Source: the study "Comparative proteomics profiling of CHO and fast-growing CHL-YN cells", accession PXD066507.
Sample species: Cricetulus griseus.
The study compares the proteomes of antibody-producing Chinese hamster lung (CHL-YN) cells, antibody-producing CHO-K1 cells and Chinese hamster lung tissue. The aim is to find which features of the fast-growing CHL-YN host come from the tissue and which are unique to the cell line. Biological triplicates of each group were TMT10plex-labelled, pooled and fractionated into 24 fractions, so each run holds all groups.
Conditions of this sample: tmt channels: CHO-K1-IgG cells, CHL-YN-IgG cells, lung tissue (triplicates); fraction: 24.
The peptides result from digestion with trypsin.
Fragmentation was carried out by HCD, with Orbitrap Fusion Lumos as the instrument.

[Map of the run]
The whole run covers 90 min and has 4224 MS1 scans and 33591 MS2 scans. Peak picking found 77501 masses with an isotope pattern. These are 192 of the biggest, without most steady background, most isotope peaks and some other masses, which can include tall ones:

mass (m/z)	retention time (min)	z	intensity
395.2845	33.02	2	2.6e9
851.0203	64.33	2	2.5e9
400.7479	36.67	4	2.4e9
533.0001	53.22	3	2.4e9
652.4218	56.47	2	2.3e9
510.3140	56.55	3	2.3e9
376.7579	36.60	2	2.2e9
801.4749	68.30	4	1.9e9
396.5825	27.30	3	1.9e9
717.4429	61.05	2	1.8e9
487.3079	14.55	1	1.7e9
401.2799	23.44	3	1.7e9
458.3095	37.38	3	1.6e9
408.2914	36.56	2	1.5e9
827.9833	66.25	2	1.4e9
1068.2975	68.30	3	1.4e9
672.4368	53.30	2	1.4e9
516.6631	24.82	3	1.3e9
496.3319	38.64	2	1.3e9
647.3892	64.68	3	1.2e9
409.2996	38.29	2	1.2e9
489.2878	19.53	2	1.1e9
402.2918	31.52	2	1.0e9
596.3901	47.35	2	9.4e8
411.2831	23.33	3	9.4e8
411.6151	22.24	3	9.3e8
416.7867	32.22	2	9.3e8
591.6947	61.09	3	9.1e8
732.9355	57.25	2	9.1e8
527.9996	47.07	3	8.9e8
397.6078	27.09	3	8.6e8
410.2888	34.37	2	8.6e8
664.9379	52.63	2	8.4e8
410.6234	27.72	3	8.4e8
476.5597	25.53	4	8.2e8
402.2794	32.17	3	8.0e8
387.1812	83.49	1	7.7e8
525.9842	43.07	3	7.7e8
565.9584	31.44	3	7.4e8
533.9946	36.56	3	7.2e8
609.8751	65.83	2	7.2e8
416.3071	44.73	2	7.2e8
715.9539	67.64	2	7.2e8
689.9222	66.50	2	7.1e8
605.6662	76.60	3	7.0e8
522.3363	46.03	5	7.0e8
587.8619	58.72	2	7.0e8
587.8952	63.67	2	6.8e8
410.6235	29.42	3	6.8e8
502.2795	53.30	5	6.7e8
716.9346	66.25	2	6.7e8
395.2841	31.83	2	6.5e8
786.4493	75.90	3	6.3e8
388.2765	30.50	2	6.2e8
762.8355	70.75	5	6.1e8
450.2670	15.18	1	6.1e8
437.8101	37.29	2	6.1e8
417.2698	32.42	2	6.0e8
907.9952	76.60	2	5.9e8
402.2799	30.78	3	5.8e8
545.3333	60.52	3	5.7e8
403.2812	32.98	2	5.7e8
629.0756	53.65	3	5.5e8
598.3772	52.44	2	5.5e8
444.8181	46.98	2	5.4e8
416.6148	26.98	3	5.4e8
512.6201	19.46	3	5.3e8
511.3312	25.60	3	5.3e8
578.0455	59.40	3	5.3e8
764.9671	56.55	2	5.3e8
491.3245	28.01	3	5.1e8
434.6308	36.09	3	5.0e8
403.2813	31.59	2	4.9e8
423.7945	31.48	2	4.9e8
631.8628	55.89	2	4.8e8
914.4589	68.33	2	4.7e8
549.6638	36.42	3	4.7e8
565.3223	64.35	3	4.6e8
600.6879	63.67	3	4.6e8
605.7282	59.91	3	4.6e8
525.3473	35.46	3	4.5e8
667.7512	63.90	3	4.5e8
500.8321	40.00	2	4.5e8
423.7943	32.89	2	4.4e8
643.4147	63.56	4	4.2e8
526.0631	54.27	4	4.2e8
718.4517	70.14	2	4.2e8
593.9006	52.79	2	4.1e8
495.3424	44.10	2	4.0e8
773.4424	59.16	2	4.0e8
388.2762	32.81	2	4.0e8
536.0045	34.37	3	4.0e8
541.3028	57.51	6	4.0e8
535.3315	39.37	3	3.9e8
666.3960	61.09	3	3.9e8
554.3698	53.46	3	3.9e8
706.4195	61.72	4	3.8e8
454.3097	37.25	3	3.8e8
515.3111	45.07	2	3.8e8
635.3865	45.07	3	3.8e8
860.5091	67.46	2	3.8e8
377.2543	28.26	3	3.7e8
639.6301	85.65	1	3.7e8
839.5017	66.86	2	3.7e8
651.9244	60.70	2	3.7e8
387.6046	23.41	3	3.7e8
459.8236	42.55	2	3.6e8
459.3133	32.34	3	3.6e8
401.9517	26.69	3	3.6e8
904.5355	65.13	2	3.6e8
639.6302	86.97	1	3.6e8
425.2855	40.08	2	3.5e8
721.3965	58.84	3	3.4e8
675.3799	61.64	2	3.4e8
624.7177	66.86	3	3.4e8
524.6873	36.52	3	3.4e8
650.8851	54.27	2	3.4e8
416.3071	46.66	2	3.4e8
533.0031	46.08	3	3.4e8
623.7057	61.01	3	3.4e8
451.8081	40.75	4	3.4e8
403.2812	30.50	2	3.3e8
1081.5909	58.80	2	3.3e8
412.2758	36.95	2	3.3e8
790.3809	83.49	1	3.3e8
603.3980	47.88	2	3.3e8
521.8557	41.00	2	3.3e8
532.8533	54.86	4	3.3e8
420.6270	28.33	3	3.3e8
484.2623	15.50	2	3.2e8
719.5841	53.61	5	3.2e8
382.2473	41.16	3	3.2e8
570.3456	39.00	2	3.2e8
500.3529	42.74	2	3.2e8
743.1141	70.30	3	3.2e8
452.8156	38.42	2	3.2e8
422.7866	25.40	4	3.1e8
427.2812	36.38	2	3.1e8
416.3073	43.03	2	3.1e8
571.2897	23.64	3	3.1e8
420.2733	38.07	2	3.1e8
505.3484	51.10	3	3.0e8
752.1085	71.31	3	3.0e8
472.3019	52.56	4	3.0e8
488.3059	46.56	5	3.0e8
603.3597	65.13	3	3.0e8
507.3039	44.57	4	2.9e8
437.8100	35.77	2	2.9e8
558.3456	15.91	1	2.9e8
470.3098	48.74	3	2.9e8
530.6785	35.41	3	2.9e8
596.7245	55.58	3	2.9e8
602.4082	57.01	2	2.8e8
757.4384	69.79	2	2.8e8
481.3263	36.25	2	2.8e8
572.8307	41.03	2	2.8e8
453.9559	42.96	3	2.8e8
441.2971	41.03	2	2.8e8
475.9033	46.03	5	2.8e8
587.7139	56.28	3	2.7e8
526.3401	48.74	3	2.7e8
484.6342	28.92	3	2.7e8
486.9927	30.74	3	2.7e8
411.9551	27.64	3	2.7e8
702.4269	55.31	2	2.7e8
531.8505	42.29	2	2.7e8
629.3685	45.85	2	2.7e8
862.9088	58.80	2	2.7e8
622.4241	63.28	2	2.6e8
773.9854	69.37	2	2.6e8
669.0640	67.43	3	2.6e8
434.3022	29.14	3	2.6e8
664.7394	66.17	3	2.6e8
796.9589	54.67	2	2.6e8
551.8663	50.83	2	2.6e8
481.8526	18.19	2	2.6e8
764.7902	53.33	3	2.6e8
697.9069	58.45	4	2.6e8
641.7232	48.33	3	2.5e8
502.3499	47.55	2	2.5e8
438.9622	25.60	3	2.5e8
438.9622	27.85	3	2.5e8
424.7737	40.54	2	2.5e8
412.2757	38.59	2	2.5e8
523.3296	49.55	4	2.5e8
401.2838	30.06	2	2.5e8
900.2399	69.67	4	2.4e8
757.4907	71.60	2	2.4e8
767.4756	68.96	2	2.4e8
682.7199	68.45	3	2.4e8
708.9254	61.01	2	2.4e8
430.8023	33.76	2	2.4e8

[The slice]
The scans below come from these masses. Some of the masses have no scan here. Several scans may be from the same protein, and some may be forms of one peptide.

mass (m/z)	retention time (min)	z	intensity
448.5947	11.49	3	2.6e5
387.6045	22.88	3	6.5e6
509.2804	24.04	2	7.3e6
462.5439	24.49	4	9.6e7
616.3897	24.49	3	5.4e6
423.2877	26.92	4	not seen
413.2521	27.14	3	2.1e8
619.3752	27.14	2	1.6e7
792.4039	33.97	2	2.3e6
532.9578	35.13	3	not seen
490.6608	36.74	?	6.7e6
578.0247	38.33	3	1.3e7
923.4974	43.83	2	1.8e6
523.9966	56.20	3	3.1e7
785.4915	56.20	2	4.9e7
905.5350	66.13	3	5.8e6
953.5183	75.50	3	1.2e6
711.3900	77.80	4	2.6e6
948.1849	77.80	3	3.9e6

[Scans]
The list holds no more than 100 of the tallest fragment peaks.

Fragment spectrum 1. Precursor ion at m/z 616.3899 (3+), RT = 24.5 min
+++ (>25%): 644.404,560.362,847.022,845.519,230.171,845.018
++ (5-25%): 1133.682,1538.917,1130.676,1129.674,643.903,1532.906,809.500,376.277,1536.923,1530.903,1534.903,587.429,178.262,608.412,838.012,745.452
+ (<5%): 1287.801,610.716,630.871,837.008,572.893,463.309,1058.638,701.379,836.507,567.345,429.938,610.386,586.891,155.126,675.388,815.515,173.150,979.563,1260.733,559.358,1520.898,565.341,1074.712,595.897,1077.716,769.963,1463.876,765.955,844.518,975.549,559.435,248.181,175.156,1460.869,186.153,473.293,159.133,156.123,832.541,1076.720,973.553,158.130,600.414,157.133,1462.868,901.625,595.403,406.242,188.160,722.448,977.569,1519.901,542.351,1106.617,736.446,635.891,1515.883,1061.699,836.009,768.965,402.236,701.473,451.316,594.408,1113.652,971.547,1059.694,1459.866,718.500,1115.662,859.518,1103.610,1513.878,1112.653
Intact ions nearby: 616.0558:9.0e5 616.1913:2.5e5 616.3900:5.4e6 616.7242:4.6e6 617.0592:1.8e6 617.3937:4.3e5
Candidate: (tmt)-K(tmt)GGNK(tmt)DPSK(tmt), confident
Peak annotations: 230.17 = intact tag | 376.28 = y1 | 463.31 = y2 | 542.35 = y3-H2O | 559.44 = a1 | 560.36 = y3 | 565.34 = y6-NH3 2+ | 586.89 = b5 2+ | 587.43 = b1 | 610.39 = precursor-H2O 3+ | 610.72 = precursor-NH3 3+ | 630.87 = y8 2+ | 635.89 = b6-NH3 2+ | 644.40 = b6 2+ | 675.39 = y4 | 701.47 = b3 | 736.45 = b8 2+ | 815.52 = b4 | 1260.73 = y8 | 1287.80 = b6

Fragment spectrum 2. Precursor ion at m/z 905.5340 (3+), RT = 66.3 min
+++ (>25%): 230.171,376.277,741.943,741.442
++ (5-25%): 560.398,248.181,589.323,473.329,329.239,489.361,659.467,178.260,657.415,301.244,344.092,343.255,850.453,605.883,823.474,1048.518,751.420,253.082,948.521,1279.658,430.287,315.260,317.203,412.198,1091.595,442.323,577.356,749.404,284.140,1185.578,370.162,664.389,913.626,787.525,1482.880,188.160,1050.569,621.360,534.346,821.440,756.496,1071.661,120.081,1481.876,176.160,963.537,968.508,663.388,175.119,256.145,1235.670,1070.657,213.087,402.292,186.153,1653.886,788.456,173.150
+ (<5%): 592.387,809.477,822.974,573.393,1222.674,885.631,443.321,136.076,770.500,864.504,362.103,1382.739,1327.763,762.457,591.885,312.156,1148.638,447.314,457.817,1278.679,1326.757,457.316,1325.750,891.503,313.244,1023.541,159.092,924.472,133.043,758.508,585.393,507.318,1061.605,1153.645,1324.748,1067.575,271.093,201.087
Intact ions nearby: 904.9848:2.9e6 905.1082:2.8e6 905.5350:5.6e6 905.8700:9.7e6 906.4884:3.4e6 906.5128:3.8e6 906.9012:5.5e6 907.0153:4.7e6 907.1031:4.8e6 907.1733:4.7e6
Candidate: (tmt)-VIGGK(tmt)PAEVGDYPWQVAIK(tmt), confident
Peak annotations: 136.08 = imm Y | 159.09 = imm W | 230.17 = intact tag | 301.24 = a1 | 329.24 = b1 | 376.28 = y1 | 412.20 = PWQ internal | 442.32 = b2 | 457.32 = b5 2+ | 457.82 = b5 2+ 13C | 489.36 = y2 | 560.40 = y3 | 585.39 = IGGK(tmt) internal | 605.88 = b8 2+ | 659.47 = y4 | 741.44 = b11 2+ | 741.94 = b11 2+ 13C | 770.50 = y5-NH3 | 787.53 = y5 | 822.97 = b12 2+ | 885.63 = a5 | 913.63 = b5 | 1070.66 = y7 | 1071.66 = y7 13C | 1481.88 = b11 | 1482.88 = b11 13C

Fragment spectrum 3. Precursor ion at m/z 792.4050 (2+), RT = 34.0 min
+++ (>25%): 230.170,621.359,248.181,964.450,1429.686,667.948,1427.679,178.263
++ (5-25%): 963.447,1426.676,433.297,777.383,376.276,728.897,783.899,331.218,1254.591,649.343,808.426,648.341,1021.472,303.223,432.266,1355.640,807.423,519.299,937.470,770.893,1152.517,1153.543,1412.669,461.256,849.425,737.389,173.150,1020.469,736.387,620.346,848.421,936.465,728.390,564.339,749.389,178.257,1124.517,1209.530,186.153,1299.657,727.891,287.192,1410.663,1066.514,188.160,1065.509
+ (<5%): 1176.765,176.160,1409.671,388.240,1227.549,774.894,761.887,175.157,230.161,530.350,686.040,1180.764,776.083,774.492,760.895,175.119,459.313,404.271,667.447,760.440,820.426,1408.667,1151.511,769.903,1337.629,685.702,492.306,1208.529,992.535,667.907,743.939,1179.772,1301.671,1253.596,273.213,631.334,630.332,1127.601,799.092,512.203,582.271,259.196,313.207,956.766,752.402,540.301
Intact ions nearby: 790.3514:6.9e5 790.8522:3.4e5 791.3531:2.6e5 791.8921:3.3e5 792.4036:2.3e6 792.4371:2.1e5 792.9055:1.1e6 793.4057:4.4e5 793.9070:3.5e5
Candidate: (tmt)-TTSEEADGMGK(tmt), confident
Peak annotations: 230.17 = intact tag | 303.22 = a1 | 331.22 = b1 | 376.28 = y1 | 404.27 = a2 | 432.27 = b2 | 433.30 = y2 | 519.30 = b3 | 564.34 = y3 | 620.35 = a4 | 621.36 = y4 | 630.33 = b4-H2O | 648.34 = b4 | 736.39 = y5 | 749.39 = a5 | 777.38 = b5 | 807.42 = y6 | 820.43 = a6 | 848.42 = b6 | 936.47 = y7 | 963.45 = b7 | 1020.47 = b8 | 1065.51 = y8 | 1066.51 = y8 13C | 1151.51 = b9 | 1208.53 = b10 | 1253.60 = y10

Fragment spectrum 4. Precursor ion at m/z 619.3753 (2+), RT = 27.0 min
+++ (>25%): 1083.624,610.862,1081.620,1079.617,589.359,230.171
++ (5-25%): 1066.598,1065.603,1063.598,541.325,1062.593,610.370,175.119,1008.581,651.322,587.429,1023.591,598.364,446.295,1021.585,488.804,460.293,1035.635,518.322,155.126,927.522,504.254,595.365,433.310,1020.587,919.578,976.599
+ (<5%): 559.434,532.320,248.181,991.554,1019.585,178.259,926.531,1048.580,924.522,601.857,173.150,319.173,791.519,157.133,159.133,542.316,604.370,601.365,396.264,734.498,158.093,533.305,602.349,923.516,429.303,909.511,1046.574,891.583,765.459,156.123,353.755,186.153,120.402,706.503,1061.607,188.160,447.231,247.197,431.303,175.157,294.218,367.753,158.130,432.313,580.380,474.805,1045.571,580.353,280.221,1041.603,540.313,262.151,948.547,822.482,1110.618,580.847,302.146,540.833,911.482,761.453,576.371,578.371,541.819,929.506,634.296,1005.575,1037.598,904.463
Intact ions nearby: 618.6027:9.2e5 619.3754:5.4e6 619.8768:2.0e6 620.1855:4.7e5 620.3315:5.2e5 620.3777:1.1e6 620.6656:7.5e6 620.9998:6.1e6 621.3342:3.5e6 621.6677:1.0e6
Candidate: (tmt)-K(tmt)FGQGSR, confident
Peak annotations: 158.09 = y1-NH3 | 175.12 = y1 | 230.17 = intact tag | 262.15 = y2 | 302.15 = y3-NH3 | 319.17 = y3 | 447.23 = y4 | 460.29 = b4 2+ | 488.80 = b5 2+ | 504.25 = y5 | 532.32 = b6 2+ | 559.43 = a1 | 587.43 = b1 | 610.37 = precursor-H2O 2+ | 610.86 = precursor-NH3 2+ | 634.30 = y6-NH3 | 651.32 = y6 | 706.50 = a2 | 734.50 = b2 | 791.52 = b3 | 891.58 = a4 | 919.58 = b4 | 976.60 = b5

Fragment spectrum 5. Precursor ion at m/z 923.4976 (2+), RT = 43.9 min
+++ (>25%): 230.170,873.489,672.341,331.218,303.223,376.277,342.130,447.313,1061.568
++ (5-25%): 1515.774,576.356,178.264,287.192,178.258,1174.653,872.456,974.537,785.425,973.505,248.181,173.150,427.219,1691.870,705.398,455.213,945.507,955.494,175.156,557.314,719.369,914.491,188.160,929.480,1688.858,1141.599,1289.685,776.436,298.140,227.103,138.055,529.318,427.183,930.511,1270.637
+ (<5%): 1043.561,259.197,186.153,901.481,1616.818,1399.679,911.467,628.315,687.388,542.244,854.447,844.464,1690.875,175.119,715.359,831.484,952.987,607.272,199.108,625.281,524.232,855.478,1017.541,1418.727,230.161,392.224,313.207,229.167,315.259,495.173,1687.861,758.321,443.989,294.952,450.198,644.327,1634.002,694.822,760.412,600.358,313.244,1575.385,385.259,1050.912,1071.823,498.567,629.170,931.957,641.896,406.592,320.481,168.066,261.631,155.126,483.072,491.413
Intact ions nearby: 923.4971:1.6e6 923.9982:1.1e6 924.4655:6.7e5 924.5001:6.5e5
Candidate: (tmt)-TPEDISTPAEEAK(tmt), confident
Peak annotations: 199.11 = TP internal | 227.10 = PE internal | 230.17 = intact tag | 298.14 = PAE internal | 303.22 = a1 | 331.22 = b1 | 342.13 = PED internal | 376.28 = y1 | 427.18 = PAEE internal | 447.31 = y2 | 455.21 = PEDI internal | 529.32 = a3 | 542.24 = PEDIS internal | 557.31 = b3 | 576.36 = y3 | 672.34 = b4 | 687.39 = y4-H2O | 705.40 = y4 | 776.44 = y5 | 785.43 = b5 | 844.46 = a6 | 854.45 = b6-H2O | 855.48 = y6-H2O | 872.46 = b6 | 873.49 = y6 | 914.49 = precursor-H2O 2+ | 945.51 = a7 | 955.49 = b7-H2O | 973.51 = b7 | 974.54 = y7 | 1043.56 = y8-H2O | 1061.57 = y8 | 1141.60 = b9 | 1174.65 = y9 | 1270.64 = b10 | 1289.69 = y10 | 1399.68 = b11 | 1418.73 = y11 | 1515.77 = y12

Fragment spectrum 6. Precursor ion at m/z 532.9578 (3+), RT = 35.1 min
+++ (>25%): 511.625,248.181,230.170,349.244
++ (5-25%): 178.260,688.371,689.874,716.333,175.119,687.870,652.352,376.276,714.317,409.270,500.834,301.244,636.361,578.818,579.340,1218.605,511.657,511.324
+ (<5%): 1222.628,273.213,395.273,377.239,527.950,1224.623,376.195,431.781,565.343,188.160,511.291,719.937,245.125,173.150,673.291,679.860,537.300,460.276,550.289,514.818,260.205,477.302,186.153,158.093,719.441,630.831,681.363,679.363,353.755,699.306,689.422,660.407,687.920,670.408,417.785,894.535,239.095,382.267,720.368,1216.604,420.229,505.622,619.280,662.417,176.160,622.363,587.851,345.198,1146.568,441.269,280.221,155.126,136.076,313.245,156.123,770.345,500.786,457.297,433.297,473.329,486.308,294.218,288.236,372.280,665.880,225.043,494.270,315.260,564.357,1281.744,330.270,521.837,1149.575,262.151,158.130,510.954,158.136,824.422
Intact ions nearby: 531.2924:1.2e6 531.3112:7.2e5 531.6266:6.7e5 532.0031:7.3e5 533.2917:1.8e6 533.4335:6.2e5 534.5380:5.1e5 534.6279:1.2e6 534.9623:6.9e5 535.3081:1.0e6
Candidate: (tmt)-FM(ox)K(tmt)PGGENSR, fairly confident
Peak annotations: 158.09 = y1-NH3 | 175.12 = y1 | 230.17 = intact tag | 245.13 = y2-NH3 | 262.15 = y2 | 349.24 = a1 | 376.20 = y3 | 377.24 = b1 | 441.27 = b3 2+ | 460.28 = b2-CH4SO | 511.63 = precursor-CH4SO 3+ | 537.30 = y8 2+ | 619.28 = y6 | 699.31 = y7-NH3 | 716.33 = y7

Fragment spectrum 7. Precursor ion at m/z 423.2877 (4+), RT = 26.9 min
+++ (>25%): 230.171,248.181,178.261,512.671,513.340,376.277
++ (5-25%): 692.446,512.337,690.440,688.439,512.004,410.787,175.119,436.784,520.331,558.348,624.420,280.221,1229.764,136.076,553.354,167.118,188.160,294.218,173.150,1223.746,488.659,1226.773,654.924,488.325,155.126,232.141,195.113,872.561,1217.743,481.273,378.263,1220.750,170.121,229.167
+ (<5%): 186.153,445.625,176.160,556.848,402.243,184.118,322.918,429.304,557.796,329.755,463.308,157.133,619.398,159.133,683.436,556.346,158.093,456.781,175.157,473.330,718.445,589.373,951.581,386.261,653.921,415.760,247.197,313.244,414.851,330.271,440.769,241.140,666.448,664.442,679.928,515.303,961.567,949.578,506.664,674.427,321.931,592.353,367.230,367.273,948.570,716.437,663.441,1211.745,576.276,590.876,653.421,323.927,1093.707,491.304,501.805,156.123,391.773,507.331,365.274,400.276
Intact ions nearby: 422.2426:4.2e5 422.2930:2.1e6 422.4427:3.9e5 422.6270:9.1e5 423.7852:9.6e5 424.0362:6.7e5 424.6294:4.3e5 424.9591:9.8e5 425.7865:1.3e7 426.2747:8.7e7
Candidate: unknown

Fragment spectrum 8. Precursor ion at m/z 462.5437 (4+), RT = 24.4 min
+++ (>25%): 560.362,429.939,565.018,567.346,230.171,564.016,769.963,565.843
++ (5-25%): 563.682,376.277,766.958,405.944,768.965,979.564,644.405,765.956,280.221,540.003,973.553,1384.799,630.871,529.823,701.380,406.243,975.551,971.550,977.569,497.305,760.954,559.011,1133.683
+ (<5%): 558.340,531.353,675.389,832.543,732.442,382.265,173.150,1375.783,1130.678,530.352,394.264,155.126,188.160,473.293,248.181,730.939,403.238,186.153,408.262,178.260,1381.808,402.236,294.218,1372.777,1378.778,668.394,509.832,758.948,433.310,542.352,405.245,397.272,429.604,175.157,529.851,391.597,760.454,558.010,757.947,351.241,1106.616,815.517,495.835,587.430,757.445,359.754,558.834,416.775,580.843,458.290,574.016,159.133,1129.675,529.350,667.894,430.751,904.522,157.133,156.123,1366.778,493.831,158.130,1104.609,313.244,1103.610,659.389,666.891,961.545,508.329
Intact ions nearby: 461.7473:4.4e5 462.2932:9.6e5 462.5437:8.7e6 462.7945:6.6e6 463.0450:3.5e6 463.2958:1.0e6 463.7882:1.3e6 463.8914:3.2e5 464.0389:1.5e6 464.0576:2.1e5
Same neutral mass as scan 1, at another charge and at about the same time. The peaks in common include scan 1's b1, b4, b6 2+, y1, y3, y4 and y8 2+.
Candidate: (tmt)-K(tmt)GGNK(tmt)DPSK(tmt), confident
Peak annotations: 230.17 = intact tag | 294.22 = b1 2+ | 351.24 = b3 2+ | 376.28 = y1 | 391.60 = b5 3+ | 408.26 = b4 2+ | 429.94 = b6 3+ | 458.29 = precursor-NH3 4+ | 542.35 = y3-H2O | 560.36 = y3 | 587.43 = b1 | 630.87 = y8 2+ | 644.41 = b6 2+ | 675.39 = y4 | 815.52 = b4 | 1129.68 = y6-NH3

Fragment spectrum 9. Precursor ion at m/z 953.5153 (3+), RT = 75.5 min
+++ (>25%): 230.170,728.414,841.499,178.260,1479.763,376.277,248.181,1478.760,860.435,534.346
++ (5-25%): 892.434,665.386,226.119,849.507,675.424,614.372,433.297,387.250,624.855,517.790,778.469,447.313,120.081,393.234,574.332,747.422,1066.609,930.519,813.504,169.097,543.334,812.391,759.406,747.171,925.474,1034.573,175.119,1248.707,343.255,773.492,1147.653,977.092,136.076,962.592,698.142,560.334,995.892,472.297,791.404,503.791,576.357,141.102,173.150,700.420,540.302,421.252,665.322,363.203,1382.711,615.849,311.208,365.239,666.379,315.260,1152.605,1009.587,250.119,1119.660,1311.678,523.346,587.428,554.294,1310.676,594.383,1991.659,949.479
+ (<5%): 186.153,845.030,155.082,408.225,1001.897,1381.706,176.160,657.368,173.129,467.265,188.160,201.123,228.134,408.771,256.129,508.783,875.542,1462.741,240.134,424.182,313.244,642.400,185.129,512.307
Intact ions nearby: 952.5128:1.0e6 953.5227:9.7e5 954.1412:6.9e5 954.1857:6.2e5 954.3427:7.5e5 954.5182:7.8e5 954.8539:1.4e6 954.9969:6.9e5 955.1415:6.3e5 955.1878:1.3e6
Candidate: (tmt)-K(tmt)ADC(cam)TITM(ox)ADSDLLALMTGK(tmt), confident
Peak annotations: 230.17 = intact tag | 376.28 = y1 | 387.25 = b3 2+ | 433.30 = y2 | 467.27 = b4 2+ | 508.78 = b5-H2O 2+ | 517.79 = b5 2+ | 534.35 = y3 | 574.33 = b6 2+ | 587.43 = b1 | 615.85 = b7-H2O 2+ | 624.86 = b7 2+ | 665.39 = y4 | 773.49 = b3 | 778.47 = y5 | 791.40 = b10 2+ | 849.51 = y6 | 892.43 = b12 2+ | 962.59 = y7 | 1034.57 = b5 | 1119.66 = a6 | 1147.65 = b6 | 1248.71 = b7

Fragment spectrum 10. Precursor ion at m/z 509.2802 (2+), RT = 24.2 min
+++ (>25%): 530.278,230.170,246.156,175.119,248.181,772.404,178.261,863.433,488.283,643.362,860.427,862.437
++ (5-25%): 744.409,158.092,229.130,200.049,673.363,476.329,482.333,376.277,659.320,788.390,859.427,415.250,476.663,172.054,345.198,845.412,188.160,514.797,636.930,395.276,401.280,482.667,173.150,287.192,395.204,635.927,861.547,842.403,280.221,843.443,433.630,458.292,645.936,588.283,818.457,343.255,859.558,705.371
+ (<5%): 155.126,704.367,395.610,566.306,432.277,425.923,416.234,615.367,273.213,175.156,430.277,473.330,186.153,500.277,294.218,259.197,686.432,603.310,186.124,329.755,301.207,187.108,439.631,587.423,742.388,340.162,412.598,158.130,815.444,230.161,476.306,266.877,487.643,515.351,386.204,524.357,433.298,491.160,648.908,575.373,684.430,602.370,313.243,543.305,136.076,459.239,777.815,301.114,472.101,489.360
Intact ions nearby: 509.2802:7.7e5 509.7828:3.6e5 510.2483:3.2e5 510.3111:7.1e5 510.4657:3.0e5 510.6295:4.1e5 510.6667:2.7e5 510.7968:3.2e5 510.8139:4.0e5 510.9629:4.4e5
Candidate: (tmt)-GQDLEAR, fairly confident
Peak annotations: 158.09 = y1-NH3 | 175.12 = y1 | 229.13 = y2-NH3 | 230.17 = intact tag | 246.16 = y2 | 259.20 = a1 | 287.19 = b1 | 415.25 = b2 | 488.28 = y4 | 500.28 = precursor-H2O 2+ | 530.28 = b3 | 603.31 = y5 | 615.37 = a4 | 643.36 = b4 | 744.41 = a5 | 772.40 = b5 | 815.44 = a6 | 843.44 = b6

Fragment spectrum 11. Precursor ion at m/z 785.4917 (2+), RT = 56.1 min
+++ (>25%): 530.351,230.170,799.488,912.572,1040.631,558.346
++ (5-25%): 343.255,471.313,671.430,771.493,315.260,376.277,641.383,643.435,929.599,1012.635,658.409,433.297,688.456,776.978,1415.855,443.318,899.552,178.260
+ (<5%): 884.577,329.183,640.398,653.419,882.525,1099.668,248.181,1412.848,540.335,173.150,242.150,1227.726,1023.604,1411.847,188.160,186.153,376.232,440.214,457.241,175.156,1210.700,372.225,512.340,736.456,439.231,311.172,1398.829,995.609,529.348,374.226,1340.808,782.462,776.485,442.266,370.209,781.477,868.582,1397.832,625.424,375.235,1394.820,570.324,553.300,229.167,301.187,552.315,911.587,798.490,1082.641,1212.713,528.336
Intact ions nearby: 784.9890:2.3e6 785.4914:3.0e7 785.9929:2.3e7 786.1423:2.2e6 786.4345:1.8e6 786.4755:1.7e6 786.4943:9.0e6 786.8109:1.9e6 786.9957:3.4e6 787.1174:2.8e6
Candidate: (tmt)-LQSLQLQPGK(tmt), confident
Peak annotations: 230.17 = intact tag | 242.15 = LQ internal | 311.17 = QSL-H2O internal | 315.26 = a1 | 329.18 = QSL internal | 343.26 = b1 | 370.21 = QLQ internal | 376.28 = y1 | 433.30 = y2 | 442.27 = SLQL internal | 443.32 = a2 | 457.24 = QSLQ internal | 471.31 = b2 | 512.34 = y3-H2O | 530.35 = y3 | 540.34 = b3-H2O | 558.35 = b3 | 640.40 = y4-H2O | 641.38 = y4-NH3 | 643.44 = a4 | 653.42 = b4-H2O | 658.41 = y4 | 671.43 = b4 | 771.49 = y5 | 776.49 = precursor-H2O 2+ | 776.98 = precursor-NH3 2+ | 781.48 = b5-H2O | 782.46 = b5-NH3 | 799.49 = b5 | 882.53 = y6-NH3 | 884.58 = a6 | 899.55 = y6 | 912.57 = b6 | 995.61 = y7-NH3 | 1012.64 = y7 | 1023.60 = b7-NH3 | 1040.63 = b7 | 1082.64 = y8-NH3 | 1099.67 = y8 | 1210.70 = y9-NH3 | 1227.73 = y9

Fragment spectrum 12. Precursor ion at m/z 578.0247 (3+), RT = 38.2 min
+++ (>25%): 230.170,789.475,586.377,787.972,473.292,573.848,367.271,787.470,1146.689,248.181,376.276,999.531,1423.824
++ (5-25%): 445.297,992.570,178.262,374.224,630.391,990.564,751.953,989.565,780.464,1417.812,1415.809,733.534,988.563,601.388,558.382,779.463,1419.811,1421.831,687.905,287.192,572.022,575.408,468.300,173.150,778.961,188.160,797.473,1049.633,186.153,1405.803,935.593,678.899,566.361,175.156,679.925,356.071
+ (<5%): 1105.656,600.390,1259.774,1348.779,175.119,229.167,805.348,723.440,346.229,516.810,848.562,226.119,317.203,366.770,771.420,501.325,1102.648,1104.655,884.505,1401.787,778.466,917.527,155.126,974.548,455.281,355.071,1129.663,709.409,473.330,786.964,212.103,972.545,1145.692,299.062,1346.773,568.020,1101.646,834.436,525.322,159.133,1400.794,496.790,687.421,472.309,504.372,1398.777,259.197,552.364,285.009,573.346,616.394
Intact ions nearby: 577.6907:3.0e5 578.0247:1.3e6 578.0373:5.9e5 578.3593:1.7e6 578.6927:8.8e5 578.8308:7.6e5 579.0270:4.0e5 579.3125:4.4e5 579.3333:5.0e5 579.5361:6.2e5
Candidate: (tmt)-GSVLPNSDK(tmt)K(tmt), confident
Peak annotations: 212.10 = PN internal | 230.17 = intact tag | 259.20 = a1 | 287.19 = b1 | 346.23 = a2 | 367.27 = y2 2+ | 374.22 = b2 | 376.28 = y1 | 445.30 = a3 | 455.28 = b3-H2O | 468.30 = y4 2+ | 473.29 = b3 | 516.81 = y5-NH3 2+ | 525.32 = y5 2+ | 558.38 = a4 | 572.02 = precursor-H2O 3+ | 573.85 = y6 2+ | 586.38 = b4 | 630.39 = y7 2+ | 678.90 = b9 2+ | 679.93 = y8 2+ | 723.44 = y9 2+ | 733.53 = y2 | 771.42 = PNSDK(tmt) internal | 779.46 = b6-H2O | 797.47 = b6 | 848.56 = y3 | 884.51 = b7 | 935.59 = y4 | 999.53 = b8 | 1049.63 = y5 | 1129.66 = y6-NH3 | 1146.69 = y6 | 1259.77 = y7
Probable second peptide in the scan: (tmt)-SALVSSK(tmt)PQK(tmt) (3+), giving 501.33 = b3 | 600.39 = b4 | 601.39 = y3 | 687.42 = b5

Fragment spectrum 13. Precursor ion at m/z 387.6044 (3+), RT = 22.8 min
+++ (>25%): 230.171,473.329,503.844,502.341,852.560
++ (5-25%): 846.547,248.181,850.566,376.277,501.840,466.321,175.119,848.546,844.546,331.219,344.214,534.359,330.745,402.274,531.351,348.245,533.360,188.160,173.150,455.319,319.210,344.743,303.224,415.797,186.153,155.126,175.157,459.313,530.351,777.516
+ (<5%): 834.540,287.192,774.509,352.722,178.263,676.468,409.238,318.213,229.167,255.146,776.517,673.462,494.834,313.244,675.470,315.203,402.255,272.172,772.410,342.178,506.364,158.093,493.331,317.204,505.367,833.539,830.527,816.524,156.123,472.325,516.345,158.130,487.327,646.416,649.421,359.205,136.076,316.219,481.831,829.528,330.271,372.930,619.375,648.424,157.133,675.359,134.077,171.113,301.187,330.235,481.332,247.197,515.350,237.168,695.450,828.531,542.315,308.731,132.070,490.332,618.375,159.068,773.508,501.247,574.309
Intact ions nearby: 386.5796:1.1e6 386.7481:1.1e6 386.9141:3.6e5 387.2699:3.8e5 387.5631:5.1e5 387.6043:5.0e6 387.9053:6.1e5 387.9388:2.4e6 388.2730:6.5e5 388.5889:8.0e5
Candidate: unknown

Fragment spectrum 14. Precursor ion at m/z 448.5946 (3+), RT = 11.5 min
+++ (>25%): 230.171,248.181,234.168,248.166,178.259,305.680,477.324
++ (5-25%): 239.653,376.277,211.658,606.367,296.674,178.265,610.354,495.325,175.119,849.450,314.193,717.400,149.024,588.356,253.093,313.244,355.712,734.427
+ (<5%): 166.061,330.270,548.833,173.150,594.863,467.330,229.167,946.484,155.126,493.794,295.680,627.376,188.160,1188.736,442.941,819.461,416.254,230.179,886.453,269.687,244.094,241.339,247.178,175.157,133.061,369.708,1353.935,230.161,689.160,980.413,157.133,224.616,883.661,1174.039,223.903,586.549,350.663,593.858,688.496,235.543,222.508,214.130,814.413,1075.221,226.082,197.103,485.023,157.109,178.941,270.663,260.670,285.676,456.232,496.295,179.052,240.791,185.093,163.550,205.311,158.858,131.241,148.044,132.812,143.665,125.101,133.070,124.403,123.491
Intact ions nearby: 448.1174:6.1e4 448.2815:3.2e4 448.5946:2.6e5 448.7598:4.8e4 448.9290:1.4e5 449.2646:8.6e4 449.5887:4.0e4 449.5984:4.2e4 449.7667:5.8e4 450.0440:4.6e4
Candidate: K(tmt)HDQETK(tmt), tentative / (tmt)-KHDQETK(tmt), doubtful
Peak annotations (best match): 230.16 = y2-H2O 2+ | 230.17 = intact tag | 239.65 = b2-NH3 2+ | 248.17 = b2 2+ | 296.67 = b3-H2O 2+ | 305.68 = b3 2+ | 330.27 = a1 | 369.71 = b4 2+ | 376.28 = y1 | 467.33 = a2 | 477.32 = y2 | 495.33 = b2 | 588.36 = y3-H2O | 606.37 = y3 | 610.35 = b3 | 717.40 = y4-NH3 | 734.43 = y4 | 849.45 = y5

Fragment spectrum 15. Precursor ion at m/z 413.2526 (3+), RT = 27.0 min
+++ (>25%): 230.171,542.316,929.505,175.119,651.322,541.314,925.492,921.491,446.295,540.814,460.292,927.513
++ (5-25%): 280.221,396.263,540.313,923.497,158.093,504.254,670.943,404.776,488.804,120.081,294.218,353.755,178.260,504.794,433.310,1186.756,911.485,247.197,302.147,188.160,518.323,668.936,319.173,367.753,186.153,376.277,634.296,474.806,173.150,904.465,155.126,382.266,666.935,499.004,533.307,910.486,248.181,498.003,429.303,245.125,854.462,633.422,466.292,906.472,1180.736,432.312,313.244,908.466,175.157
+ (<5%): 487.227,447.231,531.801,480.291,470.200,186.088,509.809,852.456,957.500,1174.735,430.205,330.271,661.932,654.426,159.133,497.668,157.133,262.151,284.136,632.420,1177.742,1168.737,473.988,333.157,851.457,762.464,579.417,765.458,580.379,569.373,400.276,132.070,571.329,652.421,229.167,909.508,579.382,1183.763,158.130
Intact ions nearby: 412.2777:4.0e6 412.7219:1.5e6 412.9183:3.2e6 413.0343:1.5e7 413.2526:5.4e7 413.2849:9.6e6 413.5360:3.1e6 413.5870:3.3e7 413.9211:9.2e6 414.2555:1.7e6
Same neutral mass as scan 4, at another charge and at about the same time. The peaks in common include that scan's b4 2+, b5 2+, y1, y2, y3, y4, y5 and y6.
Candidate: (tmt)-K(tmt)FGQGSR, confident
Peak annotations: 120.08 = imm F | 158.09 = y1-NH3 | 175.12 = y1 | 230.17 = intact tag | 245.13 = y2-NH3 | 262.15 = y2 | 294.22 = b1 2+ | 302.15 = y3-NH3 | 319.17 = y3 | 333.16 = FGQ internal | 367.75 = b2 2+ | 396.26 = b3 2+ | 430.21 = y4-NH3 | 447.23 = y4 | 460.29 = b4 2+ | 480.29 = b5-NH3 2+ | 487.23 = y5-NH3 | 488.80 = b5 2+ | 504.25 = y5 | 634.30 = y6-NH3 | 651.32 = y6

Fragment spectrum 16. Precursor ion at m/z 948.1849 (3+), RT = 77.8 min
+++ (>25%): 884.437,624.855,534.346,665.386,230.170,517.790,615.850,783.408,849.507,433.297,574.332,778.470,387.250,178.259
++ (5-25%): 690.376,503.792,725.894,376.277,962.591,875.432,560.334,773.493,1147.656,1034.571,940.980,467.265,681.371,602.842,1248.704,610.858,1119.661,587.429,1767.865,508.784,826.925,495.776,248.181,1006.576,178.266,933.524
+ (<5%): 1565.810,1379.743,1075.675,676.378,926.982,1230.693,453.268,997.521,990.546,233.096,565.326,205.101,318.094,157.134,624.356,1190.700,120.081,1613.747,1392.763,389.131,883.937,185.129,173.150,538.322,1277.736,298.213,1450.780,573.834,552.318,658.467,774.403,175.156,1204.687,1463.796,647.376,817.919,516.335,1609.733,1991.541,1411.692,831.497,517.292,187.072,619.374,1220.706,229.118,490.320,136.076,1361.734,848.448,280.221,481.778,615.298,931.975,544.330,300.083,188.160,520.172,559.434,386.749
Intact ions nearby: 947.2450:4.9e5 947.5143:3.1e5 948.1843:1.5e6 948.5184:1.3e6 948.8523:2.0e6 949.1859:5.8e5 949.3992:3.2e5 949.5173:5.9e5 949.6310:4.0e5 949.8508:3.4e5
Compared with scan 9, the neutral mass is about 15.99 Da lighter. The peaks in common include that scan's b7 2+, y1, y2, y3, y4, y5, y6 and y7. Shifted by that mass, divided by the ion's charge: scan 9's b10 2+ to 783.41, b12 2+ to 884.44.
Candidate: (tmt)-K(tmt)ADC(cam)TITMADSDLLALMTGK(tmt), confident
Peak annotations: 157.13 = LA-CO internal | 185.13 = LA internal | 187.07 = AD internal | 205.10 = TM-CO internal | 229.12 = DL internal | 230.17 = intact tag | 233.10 = TM internal | 298.21 = LLA internal | 300.08 = DSD-H2O internal | 318.09 = DSD internal | 376.28 = y1 | 387.25 = b3 2+ | 389.13 = ADSD internal | 433.30 = y2 | 467.27 = b4 2+ | 508.78 = b5-H2O 2+ | 516.34 = y3-H2O | 517.79 = b5 2+ | 534.35 = y3 | 559.43 = a1 | 565.33 = b6-H2O 2+ | 574.33 = b6 2+ | 587.43 = b1 | 615.85 = b7-H2O 2+ | 624.86 = b7 2+ | 647.38 = y4-H2O | 658.47 = b2 | 665.39 = y4 | 681.37 = b8-H2O 2+ | 690.38 = b8 2+ | 725.89 = b9 2+ | 773.49 = b3 | 774.40 = b10-H2O 2+ | 778.47 = y5 | 783.41 = b10 2+ | 817.92 = b11-H2O 2+ | 826.93 = b11 2+ | 831.50 = y6-H2O | 848.45 = y14 2+ | 849.51 = y6 | 875.43 = b12-H2O 2+ | 884.44 = b12 2+ | 931.98 = b13-H2O 2+ | 933.52 = b4 | 940.98 = b13 2+ | 962.59 = y7 | 997.52 = b14 2+ | 1006.58 = a5 | 1034.57 = b5 | 1075.68 = y8 | 1119.66 = a6 | 1147.66 = b6 | 1190.70 = y9 | 1220.71 = a7 | 1230.69 = b7-H2O | 1248.70 = b7 | 1277.74 = y10 | 1361.73 = b8-H2O | 1379.74 = b8 | 1392.76 = y11 | 1450.78 = b9 | 1463.80 = y12 | 1565.81 = b10 | 1767.87 = b12

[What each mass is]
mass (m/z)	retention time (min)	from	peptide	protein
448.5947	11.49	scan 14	K(tmt)HDQETK(tmt) (only a guess)	Melanoma inhibitory activity protein 3 (G3GRB9), if the peptide is right
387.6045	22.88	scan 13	not assigned	-
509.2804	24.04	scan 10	(tmt)-GQDLEAR	Melanoma inhibitory activity protein 3 (G3GRB9)
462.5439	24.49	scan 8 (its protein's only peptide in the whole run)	(tmt)-K(tmt)GGNK(tmt)DPSK(tmt)	Cytochrome b5 type B (A0A8C2LQD7) (rests on one peptide)
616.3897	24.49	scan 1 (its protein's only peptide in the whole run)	(tmt)-K(tmt)GGNK(tmt)DPSK(tmt)	Cytochrome b5 type B (A0A8C2LQD7) (rests on one peptide)
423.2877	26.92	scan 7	not assigned	-
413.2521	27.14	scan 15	(tmt)-K(tmt)FGQGSR	Small ribosomal subunit protein uS14 (A0A8C2MQA0)
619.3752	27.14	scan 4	(tmt)-K(tmt)FGQGSR	Small ribosomal subunit protein uS14 (A0A8C2MQA0)
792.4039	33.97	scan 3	(tmt)-TTSEEADGMGK(tmt)	Melanoma inhibitory activity protein 3 (G3GRB9)
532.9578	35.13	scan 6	(tmt)-FM(ox)K(tmt)PGGENSR	Scp2
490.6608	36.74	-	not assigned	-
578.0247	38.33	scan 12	(tmt)-GSVLPNSDK(tmt)K(tmt)	Scp2
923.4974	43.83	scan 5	(tmt)-TPEDISTPAEEAK(tmt)	Ankyrin-2 (A0A061IQ31)
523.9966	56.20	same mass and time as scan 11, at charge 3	(tmt)-LQSLQLQPGK(tmt)	Scp2
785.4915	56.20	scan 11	(tmt)-LQSLQLQPGK(tmt)	Scp2
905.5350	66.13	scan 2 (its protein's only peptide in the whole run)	(tmt)-VIGGK(tmt)PAEVGDYPWQVAIK(tmt)	Cfi (rests on one peptide)
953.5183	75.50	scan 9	(tmt)-K(tmt)ADC(cam)TITM(ox)ADSDLLALMTGK(tmt)	Scp2
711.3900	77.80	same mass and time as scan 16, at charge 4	(tmt)-K(tmt)ADC(cam)TITMADSDLLALMTGK(tmt)	Scp2
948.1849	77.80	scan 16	(tmt)-K(tmt)ADC(cam)TITMADSDLLALMTGK(tmt)	Scp2

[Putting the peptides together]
- Scans 3 and 10: 2 peptides of Melanoma inhibitory activity protein 3 (I79_000063, G3GRB9). These scans cover residues 713-723 and 1735-1741 of its 1914 residues. Scan 14 may belong here too.
- Scans 6, 9, 11, 12 and 16: 4 peptides of Sterol carrier protein 2 (Scp2, G3GW11). These scans cover residues 24-33, 483-511 and 535-544 of its 547 residues.